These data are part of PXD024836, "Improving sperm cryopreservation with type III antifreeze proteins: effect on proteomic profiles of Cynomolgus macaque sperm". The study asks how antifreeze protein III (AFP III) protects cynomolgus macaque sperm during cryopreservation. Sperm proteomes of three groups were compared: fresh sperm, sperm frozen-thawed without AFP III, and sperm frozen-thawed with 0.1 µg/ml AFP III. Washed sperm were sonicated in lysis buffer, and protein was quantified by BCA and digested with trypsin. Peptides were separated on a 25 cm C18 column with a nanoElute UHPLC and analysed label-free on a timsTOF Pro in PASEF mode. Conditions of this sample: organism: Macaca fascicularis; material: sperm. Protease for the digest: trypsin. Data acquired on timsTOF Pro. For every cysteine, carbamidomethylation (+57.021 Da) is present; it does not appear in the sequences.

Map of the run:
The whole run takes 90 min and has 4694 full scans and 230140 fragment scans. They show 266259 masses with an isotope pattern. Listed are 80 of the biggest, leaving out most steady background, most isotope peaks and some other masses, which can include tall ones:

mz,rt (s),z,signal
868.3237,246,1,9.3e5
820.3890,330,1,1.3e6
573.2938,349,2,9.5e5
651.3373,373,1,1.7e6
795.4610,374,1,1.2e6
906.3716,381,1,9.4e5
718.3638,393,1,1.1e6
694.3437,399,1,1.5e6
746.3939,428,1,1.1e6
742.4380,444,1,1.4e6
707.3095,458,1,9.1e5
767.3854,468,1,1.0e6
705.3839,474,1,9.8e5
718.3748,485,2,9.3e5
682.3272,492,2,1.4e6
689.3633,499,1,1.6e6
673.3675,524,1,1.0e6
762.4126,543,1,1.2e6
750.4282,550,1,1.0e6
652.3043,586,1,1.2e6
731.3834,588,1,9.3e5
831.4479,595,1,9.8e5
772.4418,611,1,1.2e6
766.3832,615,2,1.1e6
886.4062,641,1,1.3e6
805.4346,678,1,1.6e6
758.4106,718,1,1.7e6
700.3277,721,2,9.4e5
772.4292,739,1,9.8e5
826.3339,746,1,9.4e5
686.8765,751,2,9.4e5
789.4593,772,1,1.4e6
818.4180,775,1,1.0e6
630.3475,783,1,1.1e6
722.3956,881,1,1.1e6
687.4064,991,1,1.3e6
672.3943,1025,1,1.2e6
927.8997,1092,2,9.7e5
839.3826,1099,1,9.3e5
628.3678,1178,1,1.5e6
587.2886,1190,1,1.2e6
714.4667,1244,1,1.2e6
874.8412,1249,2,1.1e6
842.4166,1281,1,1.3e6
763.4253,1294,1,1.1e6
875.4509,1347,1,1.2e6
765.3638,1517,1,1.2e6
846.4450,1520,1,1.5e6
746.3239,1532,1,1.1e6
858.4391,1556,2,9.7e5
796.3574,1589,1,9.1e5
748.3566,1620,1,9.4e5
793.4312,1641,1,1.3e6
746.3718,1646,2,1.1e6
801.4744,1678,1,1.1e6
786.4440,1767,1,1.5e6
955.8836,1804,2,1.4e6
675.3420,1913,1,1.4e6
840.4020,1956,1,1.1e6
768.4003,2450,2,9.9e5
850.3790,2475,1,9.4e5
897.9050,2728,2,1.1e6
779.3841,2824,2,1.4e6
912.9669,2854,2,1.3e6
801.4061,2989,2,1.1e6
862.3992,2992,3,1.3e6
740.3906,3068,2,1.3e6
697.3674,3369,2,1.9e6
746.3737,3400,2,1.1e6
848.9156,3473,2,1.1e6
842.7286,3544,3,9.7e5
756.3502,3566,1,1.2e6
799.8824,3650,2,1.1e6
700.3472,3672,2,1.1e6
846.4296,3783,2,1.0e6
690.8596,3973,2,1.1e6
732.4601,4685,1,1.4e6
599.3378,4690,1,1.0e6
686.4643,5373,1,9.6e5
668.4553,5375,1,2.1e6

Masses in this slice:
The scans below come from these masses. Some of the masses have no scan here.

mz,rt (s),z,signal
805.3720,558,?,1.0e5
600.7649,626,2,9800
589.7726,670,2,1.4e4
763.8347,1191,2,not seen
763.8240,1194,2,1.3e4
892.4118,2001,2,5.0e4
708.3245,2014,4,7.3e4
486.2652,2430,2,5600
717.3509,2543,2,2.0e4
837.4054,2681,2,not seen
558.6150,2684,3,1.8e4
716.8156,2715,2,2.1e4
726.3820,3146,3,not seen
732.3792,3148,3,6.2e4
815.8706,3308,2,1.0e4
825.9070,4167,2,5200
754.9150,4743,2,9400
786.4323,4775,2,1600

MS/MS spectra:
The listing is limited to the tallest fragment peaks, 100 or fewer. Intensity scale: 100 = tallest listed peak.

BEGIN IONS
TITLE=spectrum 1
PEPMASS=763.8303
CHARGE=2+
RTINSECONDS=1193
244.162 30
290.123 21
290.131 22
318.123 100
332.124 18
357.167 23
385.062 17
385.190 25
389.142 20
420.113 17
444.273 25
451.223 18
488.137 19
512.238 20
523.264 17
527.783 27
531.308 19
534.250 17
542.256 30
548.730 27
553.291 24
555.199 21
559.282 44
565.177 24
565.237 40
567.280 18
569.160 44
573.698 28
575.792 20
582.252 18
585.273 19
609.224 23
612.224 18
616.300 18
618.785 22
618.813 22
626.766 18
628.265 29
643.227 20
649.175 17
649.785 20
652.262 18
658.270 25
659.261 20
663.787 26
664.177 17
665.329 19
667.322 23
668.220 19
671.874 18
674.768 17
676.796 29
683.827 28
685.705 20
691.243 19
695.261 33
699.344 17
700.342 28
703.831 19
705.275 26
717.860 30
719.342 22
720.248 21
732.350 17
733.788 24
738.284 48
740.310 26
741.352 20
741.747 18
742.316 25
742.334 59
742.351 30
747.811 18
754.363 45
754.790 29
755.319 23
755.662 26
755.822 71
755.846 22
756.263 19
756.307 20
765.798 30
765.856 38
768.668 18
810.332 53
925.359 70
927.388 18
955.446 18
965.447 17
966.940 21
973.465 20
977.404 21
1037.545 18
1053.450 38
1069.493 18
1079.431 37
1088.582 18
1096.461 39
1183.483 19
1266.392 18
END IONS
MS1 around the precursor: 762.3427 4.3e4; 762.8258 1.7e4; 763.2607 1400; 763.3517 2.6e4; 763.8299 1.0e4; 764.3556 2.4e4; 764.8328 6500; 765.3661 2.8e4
Sequences that fit:
#1 MWIK[Carbamyl]DGTSCGSNK | 90%
Fragment annotation: a2+ (290.13), b2+ (318.12), y10++ (548.73), y5+ (565.24), b4-NH3+ (585.27), y6+ (652.26), prec-NH3++ (755.32), y8+ (810.33), y9+ (925.36), y10-NH3+ (1079.43), y10+ (1096.46)

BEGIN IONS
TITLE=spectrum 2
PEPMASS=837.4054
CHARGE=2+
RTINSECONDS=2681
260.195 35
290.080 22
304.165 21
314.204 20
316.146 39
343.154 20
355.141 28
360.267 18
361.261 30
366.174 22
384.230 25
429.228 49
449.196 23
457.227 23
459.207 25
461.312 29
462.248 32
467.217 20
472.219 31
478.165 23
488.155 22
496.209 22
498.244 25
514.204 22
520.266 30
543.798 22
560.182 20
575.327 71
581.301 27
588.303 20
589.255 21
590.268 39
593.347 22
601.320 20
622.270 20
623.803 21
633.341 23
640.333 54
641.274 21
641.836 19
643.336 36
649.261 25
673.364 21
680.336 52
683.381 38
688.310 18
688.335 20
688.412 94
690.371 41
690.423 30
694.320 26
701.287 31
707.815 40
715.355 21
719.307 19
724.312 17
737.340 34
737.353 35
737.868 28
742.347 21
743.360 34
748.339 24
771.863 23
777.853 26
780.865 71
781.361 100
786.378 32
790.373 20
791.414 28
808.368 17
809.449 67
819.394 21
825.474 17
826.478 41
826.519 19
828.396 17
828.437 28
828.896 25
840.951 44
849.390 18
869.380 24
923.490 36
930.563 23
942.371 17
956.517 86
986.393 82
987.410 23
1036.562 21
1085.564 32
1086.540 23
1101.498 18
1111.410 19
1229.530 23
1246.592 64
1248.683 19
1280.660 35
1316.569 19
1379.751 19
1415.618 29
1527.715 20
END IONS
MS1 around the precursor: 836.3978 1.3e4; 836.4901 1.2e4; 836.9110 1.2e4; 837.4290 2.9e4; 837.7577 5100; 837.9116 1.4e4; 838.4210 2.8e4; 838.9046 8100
Sequences that fit:
#1 ISDLCEMHIDTVLK | 99%
Fragment annotation: y2+ (260.20), int TVL (314.20), b3+ (316.15), int HID (366.17), b4+ (429.23), int HIDT (467.22), y5+ (575.33), b5+ (589.26), y6+ (688.41), b12++ (707.82), y12++ (737.35), y13-H2O++ (771.86), y13++ (780.87), y13++ 13C (781.36), y7+ (825.47), prec-H2O++ (828.40), prec-NH3++ (828.90), y8+ (956.52), b8+ (986.39), y9+ (1085.56), b13+ (1527.72)

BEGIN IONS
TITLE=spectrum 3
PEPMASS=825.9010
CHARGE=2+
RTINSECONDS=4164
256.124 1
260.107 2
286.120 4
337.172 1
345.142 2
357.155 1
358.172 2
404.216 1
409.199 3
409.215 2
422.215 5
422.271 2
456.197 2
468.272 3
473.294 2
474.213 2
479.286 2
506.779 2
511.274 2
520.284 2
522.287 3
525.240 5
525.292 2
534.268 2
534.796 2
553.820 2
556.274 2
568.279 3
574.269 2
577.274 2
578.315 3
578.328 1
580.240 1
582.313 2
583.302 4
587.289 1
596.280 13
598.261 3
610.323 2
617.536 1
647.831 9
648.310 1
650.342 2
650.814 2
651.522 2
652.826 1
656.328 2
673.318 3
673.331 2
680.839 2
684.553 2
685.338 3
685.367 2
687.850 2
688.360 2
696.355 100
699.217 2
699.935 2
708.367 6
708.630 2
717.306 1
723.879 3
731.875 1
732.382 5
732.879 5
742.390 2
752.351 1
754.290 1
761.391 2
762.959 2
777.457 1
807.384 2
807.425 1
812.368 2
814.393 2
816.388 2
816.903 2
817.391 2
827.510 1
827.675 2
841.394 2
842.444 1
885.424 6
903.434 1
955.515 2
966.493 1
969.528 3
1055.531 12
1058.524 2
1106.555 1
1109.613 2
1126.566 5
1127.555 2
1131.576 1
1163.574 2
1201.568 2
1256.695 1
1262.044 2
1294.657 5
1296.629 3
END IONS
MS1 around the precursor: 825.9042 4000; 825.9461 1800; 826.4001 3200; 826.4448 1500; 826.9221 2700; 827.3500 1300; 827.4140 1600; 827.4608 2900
Sequences that fit:
#1 MGAPPAAGLAEYLFDK | 99%
Fragment annotation: b3+ (260.11), b4+ (357.16), y3+ (409.20), y4+ (522.29), b6+ (525.24), b7+ (596.28), y12++ (647.83), y13-NH3++ (687.85), y13++ (696.36), y14++ (731.88), y6+ (814.39), prec-H2O++ (816.90), prec-NH3++ (817.39), y7+ (885.42), y9+ (1055.53), y10+ (1126.57), y12+ (1294.66)

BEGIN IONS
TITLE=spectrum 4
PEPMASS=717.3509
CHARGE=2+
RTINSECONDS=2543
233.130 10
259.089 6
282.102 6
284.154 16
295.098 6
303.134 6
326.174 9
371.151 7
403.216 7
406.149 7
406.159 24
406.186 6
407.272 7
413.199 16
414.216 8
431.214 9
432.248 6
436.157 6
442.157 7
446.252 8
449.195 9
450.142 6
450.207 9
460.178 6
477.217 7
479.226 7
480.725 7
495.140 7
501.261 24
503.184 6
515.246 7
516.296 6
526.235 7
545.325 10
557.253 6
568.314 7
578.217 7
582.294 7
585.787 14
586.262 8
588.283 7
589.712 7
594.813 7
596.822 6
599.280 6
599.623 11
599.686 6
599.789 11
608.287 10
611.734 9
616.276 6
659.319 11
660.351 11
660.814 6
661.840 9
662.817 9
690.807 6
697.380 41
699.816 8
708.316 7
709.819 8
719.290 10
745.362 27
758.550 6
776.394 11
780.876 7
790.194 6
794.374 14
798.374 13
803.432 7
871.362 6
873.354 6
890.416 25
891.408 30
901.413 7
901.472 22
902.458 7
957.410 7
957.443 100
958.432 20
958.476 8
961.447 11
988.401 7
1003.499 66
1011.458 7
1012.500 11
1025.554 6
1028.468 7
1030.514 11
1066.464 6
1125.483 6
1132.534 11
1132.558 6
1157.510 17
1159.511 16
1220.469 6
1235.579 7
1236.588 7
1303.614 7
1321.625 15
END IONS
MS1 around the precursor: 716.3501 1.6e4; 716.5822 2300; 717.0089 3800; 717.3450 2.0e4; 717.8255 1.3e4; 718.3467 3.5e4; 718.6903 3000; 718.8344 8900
Sequences that fit:
#1 ISTELDDDLSLGR | 99%
Fragment annotation: b3-H2O+ (284.15), a4+ (403.22), b4-H2O+ (413.20), b4+ (431.21), y4+ (432.25), y11-H2O++ (608.29), b6+ (659.32), y6+ (660.35), y12++ (660.81), b8-H2O+ (871.36), y8+ (890.42), y9+ (1003.50), y10+ (1132.56), y12-NH3+ (1303.61)

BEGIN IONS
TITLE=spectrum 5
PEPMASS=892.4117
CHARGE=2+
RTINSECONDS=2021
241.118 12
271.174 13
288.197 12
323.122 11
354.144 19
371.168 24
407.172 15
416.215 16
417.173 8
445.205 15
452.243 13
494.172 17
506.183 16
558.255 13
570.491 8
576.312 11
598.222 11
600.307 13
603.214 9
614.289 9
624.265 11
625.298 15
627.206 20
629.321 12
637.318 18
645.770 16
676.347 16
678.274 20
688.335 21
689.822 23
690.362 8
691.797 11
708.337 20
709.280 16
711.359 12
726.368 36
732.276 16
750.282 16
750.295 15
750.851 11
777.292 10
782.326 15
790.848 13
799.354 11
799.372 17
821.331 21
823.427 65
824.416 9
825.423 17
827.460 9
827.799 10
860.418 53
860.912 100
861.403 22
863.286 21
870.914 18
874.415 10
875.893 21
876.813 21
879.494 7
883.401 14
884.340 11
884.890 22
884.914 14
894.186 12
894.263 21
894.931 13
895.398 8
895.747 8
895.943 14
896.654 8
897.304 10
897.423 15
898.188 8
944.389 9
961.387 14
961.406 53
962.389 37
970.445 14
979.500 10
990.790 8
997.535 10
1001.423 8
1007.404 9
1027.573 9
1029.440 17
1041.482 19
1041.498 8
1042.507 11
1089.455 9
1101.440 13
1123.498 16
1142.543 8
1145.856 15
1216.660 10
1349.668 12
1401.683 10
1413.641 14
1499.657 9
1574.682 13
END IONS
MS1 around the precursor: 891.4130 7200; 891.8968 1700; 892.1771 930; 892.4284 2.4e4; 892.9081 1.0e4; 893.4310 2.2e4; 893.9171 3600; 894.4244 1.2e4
Sequences that fit:
#1 WPSPSSTAM[Oxidation]PPPEDLR | 99%
Fragment annotation: y2-NH3+ (271.17), y2+ (288.20), b3+ (371.17), b6-H2O+ (624.27), y5+ (629.32), y6+ (726.37), y14++ (750.85), y15-NH3++ (790.85), y15++ (799.37), y7+ (823.43), prec-CH4SO++ (860.42), prec-CH4SO++ 13C (860.91), prec-H2O++ (883.40), b9+ (961.41), y8+ (970.45), y9+ (1041.50), y10+ (1142.54), y13-CH4SO+ (1349.67), y13+ (1413.64)

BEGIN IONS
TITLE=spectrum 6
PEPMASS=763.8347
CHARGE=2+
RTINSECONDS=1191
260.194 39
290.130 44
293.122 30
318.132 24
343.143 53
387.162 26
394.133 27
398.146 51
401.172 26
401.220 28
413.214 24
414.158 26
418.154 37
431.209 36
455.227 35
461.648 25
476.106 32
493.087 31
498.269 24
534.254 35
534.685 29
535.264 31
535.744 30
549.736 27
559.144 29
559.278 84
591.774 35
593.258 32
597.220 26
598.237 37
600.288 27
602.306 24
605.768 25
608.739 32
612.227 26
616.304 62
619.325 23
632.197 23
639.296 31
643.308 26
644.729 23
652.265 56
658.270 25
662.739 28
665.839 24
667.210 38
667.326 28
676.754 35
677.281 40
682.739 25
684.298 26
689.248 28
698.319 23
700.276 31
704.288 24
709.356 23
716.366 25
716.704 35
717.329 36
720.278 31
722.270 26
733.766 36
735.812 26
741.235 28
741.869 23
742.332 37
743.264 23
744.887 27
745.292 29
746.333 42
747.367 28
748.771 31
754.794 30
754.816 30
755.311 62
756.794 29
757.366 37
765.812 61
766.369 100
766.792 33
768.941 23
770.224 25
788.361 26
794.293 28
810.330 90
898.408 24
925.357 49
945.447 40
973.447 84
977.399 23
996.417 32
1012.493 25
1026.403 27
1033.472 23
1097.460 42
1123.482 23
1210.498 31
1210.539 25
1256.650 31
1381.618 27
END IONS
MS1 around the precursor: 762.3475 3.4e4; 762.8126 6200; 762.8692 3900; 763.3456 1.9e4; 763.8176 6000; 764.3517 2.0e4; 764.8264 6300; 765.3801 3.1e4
Sequences that fit:
#1 MWIK[Carbamyl]DGTSCGSNK | 40%
Fragment annotation: a2+ (290.13), b3+ (431.21), b4+ (602.31), y6+ (652.27), y12++ (698.32), b5+ (717.33), prec-H2O++ (754.82), prec-NH3++ (755.31), y8+ (810.33), y9+ (925.36)

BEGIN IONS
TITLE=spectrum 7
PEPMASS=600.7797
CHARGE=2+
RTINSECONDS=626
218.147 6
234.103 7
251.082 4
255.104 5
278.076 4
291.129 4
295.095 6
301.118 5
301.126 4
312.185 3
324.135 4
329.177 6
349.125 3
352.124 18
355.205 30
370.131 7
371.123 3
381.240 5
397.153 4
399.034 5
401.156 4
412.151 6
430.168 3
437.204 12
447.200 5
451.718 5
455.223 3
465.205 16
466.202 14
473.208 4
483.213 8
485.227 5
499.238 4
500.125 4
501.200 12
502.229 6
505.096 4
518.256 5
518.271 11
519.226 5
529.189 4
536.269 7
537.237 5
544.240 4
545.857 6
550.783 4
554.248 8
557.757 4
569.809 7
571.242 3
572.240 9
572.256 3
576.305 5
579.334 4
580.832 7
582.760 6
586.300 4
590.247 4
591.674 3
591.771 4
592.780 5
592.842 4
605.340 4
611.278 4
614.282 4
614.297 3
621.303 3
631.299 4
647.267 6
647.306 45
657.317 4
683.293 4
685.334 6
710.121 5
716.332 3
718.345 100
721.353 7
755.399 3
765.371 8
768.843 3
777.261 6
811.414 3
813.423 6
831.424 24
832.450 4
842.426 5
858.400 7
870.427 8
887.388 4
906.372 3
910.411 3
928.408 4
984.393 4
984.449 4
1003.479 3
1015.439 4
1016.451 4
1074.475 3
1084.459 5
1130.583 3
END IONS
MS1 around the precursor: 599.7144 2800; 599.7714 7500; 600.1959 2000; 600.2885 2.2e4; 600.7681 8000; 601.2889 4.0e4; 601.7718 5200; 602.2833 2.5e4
Sequences that fit:
#1 EGGGS[Dehydrated]LAEYHAK | 50%
#2 E[Dehydrated]GGGSLAEYHAK | 35%
Too few site-determining ions to place the modification firmly.
Fragment annotation for the leading candidate: y2+ (218.15), int YH (301.13), b5-H2O+ (352.12), y3+ (355.21), b5+ (370.13), int EYH (430.17), a6+ (455.22), b6-H2O+ (465.21), b6+ (483.21), y10-NH3++ (499.24), int AEYH (501.20), y4+ (518.27), b7+ (554.25), prec-H2O++ (591.77), y5+ (647.31), b8+ (683.29), y6+ (718.35), y7-H2O+ (813.42), y7+ (831.42)

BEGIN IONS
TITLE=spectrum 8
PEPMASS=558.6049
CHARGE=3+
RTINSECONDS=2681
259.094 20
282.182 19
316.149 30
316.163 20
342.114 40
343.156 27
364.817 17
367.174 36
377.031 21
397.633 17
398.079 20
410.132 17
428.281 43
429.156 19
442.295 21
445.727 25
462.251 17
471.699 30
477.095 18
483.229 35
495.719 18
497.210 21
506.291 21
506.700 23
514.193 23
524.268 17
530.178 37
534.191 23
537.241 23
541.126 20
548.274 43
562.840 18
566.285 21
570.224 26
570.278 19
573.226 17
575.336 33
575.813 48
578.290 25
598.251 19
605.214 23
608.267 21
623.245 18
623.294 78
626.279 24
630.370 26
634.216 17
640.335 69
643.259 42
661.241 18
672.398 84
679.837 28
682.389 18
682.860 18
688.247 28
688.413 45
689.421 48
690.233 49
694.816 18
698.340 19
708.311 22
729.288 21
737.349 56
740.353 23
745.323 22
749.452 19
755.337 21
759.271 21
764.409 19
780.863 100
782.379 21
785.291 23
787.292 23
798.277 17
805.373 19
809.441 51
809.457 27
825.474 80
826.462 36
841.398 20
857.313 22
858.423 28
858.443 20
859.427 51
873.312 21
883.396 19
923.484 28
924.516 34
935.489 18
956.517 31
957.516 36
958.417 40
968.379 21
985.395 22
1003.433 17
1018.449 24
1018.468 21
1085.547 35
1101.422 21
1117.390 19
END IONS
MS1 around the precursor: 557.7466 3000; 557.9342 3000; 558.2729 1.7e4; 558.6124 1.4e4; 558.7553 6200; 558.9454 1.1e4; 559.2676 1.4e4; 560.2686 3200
Same neutral mass as scan 2, at another charge and at about the same time. Shared peaks include scan 2's b3+, y5+, y6+, y7+, y8+, y9+, y12++ and y13++.
Sequences that fit:
#1 ISDLCEMHIDTVLK | 99%
Fragment annotation: b3+ (316.15), y4-H2O+ (442.30), y5+ (575.34), y10++ (623.29), y11++ (679.84), y6+ (688.41), y12++ (737.35), b13-H2O++ (755.34), y13++ (780.86), y7+ (825.47), y8+ (956.52), y8+ 13C (957.52), b8-H2O+ (968.38), y9+ (1085.55)

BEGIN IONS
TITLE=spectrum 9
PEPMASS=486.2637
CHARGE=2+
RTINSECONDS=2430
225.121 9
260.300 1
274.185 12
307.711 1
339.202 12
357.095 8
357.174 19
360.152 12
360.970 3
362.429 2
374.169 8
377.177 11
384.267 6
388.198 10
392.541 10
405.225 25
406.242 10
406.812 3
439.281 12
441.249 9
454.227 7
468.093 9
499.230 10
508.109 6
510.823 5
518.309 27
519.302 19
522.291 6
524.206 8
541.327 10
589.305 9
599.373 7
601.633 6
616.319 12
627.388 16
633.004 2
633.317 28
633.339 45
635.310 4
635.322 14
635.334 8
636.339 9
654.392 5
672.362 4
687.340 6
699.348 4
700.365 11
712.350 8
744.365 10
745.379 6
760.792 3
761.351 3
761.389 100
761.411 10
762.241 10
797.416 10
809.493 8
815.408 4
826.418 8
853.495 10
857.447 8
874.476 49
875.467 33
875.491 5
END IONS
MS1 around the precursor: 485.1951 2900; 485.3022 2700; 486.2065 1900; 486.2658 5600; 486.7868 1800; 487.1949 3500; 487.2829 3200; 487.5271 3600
Sequences that fit:
#1 PLQDLMVR | 99%
Fragment annotation: y2+ (274.19), b3+ (339.20), int LQD (357.17), y3-NH3+ (388.20), y3+ (405.23), b4+ (454.23), y4+ (518.31), y5+ (633.34), y6-NH3+ (744.37), y6+ (761.39), b7+ (797.42), y7-NH3+ (857.45), y7+ (874.48)

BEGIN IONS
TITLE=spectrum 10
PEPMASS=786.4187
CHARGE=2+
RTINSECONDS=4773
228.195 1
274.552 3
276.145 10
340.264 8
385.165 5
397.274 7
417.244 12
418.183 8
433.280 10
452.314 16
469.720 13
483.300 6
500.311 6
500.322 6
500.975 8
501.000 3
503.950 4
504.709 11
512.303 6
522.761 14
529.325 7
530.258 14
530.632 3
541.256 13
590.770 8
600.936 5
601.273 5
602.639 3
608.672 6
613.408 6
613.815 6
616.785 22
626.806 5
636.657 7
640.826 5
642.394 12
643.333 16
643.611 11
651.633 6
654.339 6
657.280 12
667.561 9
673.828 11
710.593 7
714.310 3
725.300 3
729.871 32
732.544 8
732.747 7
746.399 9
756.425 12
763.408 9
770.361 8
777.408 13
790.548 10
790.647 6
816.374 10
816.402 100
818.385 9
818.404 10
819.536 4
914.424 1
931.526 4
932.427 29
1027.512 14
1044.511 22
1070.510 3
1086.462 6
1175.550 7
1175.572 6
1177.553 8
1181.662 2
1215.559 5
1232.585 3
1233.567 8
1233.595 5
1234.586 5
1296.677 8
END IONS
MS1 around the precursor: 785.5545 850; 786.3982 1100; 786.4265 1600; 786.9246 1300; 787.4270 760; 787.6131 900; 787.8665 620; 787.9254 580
Sequences that fit:
#1 ILLGMLDPAEKDEK | 99%
Fragment annotation: b4+ (397.27), y9++ (522.76), int PAEKD (541.26), y11++ (616.79), y13++ (729.87), b7+ (756.43), prec-H2O++ (777.41), y7+ (816.40), y9+ (1044.51), y10+ (1175.55), b11+ (1181.66), y11-NH3+ (1215.56), y11+ (1232.59), b12+ (1296.68)

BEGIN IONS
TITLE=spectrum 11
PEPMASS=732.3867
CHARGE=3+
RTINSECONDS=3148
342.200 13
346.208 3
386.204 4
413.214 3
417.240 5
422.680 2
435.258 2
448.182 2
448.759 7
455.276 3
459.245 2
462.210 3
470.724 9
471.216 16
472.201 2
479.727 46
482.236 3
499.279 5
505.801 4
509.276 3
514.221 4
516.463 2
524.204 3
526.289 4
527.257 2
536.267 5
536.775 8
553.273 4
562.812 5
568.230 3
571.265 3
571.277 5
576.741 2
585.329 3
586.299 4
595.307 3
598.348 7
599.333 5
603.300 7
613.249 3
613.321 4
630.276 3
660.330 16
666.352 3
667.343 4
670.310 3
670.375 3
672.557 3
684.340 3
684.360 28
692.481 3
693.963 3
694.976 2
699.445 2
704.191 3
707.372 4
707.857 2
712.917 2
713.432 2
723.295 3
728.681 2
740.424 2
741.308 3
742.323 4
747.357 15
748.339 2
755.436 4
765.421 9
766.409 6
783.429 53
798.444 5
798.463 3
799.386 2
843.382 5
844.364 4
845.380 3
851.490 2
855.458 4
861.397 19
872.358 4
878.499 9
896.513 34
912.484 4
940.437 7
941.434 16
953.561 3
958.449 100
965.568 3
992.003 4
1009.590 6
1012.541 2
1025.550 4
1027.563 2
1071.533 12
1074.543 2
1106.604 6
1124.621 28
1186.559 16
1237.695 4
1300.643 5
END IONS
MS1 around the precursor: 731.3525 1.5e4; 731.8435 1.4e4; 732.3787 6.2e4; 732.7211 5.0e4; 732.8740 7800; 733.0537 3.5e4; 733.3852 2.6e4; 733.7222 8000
Sequences that fit:
#1 LVGQGASAVLLDLPNSGGEAQAK | 99%
Fragment annotation: int LLD (342.20), y3+ (346.21), y4+ (417.24), y9-NH3++ (422.68), y10-H2O++ (470.72), y10-NH3++ (471.22), y10++ (479.73), b6-NH3+ (509.28), b6+ (526.29), y11-H2O++ (527.26), y11++ (536.27), a7+ (585.33), b7-H2O+ (595.31), y6+ (603.30), b7+ (613.32), y7+ (660.33), b8-H2O+ (666.35), b8-NH3+ (667.34), b8+ (684.36), y8+ (747.36), a9+ (755.44), b9-H2O+ (765.42), b9-NH3+ (766.41), b9+ (783.43), y9-H2O+ (843.38), y9-NH3+ (844.36), y9+ (861.40), b10-H2O+ (878.50), b10+ (896.51), y10-H2O+ (940.44), y10-NH3+ (941.43), y10+ (958.45), y21++ (992.00), b11+ (1009.59), y11+ (1071.53), b12-H2O+ (1106.60), b12+ (1124.62), y12+ (1186.56), b13+ (1237.70)

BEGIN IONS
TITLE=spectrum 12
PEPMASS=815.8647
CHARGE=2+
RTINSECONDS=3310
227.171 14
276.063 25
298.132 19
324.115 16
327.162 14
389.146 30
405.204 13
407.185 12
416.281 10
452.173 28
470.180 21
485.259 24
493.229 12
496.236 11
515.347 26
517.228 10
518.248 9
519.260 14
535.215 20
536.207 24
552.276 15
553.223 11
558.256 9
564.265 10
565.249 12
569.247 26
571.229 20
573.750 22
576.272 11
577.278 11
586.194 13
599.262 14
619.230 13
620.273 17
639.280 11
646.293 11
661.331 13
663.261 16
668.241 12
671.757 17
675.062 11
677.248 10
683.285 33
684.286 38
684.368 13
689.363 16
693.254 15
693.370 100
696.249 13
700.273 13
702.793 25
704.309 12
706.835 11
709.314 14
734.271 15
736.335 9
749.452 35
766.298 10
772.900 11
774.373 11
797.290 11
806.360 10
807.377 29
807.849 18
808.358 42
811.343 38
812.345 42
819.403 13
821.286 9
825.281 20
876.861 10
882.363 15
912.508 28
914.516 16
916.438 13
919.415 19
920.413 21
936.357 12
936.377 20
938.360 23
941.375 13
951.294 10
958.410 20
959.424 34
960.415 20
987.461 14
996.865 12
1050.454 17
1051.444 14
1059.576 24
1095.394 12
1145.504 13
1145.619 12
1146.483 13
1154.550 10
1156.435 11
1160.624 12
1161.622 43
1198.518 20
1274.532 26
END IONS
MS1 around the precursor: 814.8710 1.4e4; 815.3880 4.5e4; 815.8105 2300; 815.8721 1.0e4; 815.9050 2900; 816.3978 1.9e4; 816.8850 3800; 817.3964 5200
Sequences that fit:
#1 SMITFMDDLNM[Oxidation]PAK selected as M+1 | 50%
Fragment annotation: y9-NH3++ (517.23), y5+ (576.27), y5+ 13C (577.28), y10++ (599.26), y6+ (689.36), prec-H2O++ (806.36), y8+ (919.42), y8+ 13C (920.41), b8+ (941.38), y9+ (1050.45)

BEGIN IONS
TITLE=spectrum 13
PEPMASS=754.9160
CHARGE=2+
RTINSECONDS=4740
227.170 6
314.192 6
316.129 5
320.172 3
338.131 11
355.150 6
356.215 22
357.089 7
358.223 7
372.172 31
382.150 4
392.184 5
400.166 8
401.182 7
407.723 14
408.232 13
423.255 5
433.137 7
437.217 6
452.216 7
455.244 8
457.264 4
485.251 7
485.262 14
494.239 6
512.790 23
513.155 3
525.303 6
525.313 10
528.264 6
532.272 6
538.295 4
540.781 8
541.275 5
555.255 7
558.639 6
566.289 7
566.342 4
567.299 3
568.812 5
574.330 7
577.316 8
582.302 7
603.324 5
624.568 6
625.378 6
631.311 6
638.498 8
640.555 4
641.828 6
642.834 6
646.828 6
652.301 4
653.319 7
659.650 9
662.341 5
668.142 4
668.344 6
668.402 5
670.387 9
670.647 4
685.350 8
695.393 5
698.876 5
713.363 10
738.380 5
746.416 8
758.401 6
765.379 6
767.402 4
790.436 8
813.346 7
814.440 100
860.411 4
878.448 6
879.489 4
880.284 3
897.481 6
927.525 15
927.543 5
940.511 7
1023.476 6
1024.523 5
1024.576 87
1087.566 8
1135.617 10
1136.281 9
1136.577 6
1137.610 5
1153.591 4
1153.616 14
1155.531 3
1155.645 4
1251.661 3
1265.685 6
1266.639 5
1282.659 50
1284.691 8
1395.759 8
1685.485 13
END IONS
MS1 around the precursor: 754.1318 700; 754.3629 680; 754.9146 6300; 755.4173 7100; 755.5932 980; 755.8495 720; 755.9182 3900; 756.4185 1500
Sequences that fit:
#1 LLEEPLPFFYLK | 99%
Fragment annotation: b2+ (227.17), b3+ (356.22), int LEE (372.17), y6++ (407.72), y3+ (423.26), a4+ (457.26), b4+ (485.26), y8++ (512.79), int PFFY (555.26), y9++ (577.32), b5+ (582.30), y10++ (641.83), b6+ (695.39), prec-NH3++ (746.42), y6+ (814.44), y7+ (927.53), y8+ (1024.58), y9-H2O+ (1135.62), y9-NH3+ (1136.58), y9+ (1153.62), y10+ (1282.66), y11+ (1395.76)

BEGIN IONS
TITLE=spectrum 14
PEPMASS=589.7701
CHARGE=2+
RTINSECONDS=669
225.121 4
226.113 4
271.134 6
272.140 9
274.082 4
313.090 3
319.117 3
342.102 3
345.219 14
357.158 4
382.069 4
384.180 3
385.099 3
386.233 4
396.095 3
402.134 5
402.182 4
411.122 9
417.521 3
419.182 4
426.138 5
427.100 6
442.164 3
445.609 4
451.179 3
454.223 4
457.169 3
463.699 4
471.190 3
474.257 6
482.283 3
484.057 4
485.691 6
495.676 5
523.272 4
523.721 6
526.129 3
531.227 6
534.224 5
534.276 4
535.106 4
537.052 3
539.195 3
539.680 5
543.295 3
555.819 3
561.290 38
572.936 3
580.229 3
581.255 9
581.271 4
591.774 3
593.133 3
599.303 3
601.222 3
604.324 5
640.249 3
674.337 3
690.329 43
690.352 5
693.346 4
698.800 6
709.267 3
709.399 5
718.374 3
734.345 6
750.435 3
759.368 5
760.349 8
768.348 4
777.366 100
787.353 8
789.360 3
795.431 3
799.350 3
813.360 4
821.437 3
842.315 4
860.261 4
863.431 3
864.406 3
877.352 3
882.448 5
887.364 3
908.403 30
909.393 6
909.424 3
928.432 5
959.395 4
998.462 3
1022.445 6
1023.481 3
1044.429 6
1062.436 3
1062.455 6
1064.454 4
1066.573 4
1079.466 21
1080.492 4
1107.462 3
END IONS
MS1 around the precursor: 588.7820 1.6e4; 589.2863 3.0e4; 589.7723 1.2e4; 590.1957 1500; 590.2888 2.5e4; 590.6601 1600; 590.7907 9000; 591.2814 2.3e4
Sequences that fit:
#1 VGNMSESELGR | 99%
Fragment annotation: b3+ (271.13), y5-H2O++ (272.14), y3+ (345.22), b4+ (402.18), b5-H2O+ (471.19), y4+ (474.26), y10-H2O++ (531.23), y5+ (561.29), prec-NH3++ (581.26), b6-NH3+ (601.22), y6+ (690.33), y7-NH3+ (760.35), y7+ (777.37), y8+ (908.40), y9+ (1022.45), y10-NH3+ (1062.46), y10+ (1079.47)

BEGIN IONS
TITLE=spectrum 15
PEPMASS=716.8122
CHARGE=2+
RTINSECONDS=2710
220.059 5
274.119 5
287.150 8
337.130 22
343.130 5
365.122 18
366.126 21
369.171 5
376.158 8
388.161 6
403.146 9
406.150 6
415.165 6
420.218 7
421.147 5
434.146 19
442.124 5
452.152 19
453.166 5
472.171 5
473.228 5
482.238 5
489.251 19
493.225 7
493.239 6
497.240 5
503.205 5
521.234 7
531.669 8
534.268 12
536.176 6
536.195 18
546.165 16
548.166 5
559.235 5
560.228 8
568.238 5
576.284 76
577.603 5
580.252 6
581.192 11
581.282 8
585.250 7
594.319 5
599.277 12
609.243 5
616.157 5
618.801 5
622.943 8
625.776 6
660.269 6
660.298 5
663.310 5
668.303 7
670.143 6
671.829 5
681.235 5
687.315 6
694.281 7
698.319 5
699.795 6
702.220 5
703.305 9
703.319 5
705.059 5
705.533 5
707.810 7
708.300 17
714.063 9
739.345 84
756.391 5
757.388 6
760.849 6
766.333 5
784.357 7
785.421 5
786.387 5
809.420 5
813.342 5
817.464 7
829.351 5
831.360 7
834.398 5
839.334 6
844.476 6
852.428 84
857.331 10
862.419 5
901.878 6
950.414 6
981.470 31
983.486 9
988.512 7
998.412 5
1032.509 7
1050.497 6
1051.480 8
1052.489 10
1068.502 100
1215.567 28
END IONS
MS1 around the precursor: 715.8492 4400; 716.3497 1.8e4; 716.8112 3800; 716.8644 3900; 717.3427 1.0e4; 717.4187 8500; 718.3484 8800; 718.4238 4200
Sequences that fit:
#1 CGFSELYSWQR | 99%
Fragment annotation: a3+ (337.13), b3+ (365.12), b4-H2O+ (434.15), b4+ (452.15), y7-H2O++ (482.24), y3+ (489.25), int SELY (493.23), y4+ (576.28), b5+ (581.19), y9-H2O++ (599.28), b6+ (694.28), prec-H2O++ (707.81), prec-NH3++ (708.30), y5+ (739.35), b7-H2O+ (839.33), y6+ (852.43), y7+ (981.47), y8-H2O+ (1050.50), y8-NH3+ (1051.48), y8-NH3+ 13C (1052.49), y8+ (1068.50), y9+ (1215.57)

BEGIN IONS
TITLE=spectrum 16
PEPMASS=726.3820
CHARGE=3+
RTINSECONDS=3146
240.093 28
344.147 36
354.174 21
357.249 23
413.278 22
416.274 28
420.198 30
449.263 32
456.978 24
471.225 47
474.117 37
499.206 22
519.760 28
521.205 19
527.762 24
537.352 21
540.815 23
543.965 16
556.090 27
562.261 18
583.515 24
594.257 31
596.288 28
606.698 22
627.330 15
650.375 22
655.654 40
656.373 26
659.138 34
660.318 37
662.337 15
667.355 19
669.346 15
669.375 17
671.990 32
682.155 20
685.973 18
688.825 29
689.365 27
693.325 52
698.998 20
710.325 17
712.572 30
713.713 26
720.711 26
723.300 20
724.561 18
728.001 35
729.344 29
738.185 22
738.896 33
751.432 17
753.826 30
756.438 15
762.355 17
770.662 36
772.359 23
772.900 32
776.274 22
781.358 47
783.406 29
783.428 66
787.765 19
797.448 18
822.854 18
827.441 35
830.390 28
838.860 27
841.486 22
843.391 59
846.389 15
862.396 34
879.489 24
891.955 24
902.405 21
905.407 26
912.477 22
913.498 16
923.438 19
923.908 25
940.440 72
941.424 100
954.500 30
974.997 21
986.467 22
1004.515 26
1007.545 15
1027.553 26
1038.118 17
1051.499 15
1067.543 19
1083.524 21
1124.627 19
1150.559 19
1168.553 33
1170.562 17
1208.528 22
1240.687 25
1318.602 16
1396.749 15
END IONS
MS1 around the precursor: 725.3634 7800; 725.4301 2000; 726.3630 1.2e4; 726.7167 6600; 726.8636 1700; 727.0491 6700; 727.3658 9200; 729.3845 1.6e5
Sequences that fit: unassigned

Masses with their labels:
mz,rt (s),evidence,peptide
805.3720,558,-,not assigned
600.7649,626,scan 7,EGGGS[Dehydrated]LAEYHAK (site uncertain)
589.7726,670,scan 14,VGNMSESELGR
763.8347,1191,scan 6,MWIK[Carbamyl]DGTSCGSNK (only a guess)
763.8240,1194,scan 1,MWIK[Carbamyl]DGTSCGSNK
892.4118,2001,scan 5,WPSPSSTAM[Oxidation]PPPEDLR
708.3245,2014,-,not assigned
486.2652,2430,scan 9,PLQDLMVR
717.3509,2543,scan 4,ISTELDDDLSLGR
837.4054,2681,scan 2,ISDLCEMHIDTVLK
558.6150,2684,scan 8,ISDLCEMHIDTVLK
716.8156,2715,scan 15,CGFSELYSWQR
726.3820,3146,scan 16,not assigned
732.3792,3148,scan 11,LVGQGASAVLLDLPNSGGEAQAK
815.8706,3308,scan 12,SMITFMDDLNM[Oxidation]PAK selected as M+1 (uncertain)
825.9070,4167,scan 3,MGAPPAAGLAEYLFDK
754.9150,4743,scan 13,LLEEPLPFFYLK
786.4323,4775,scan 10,ILLGMLDPAEKDEK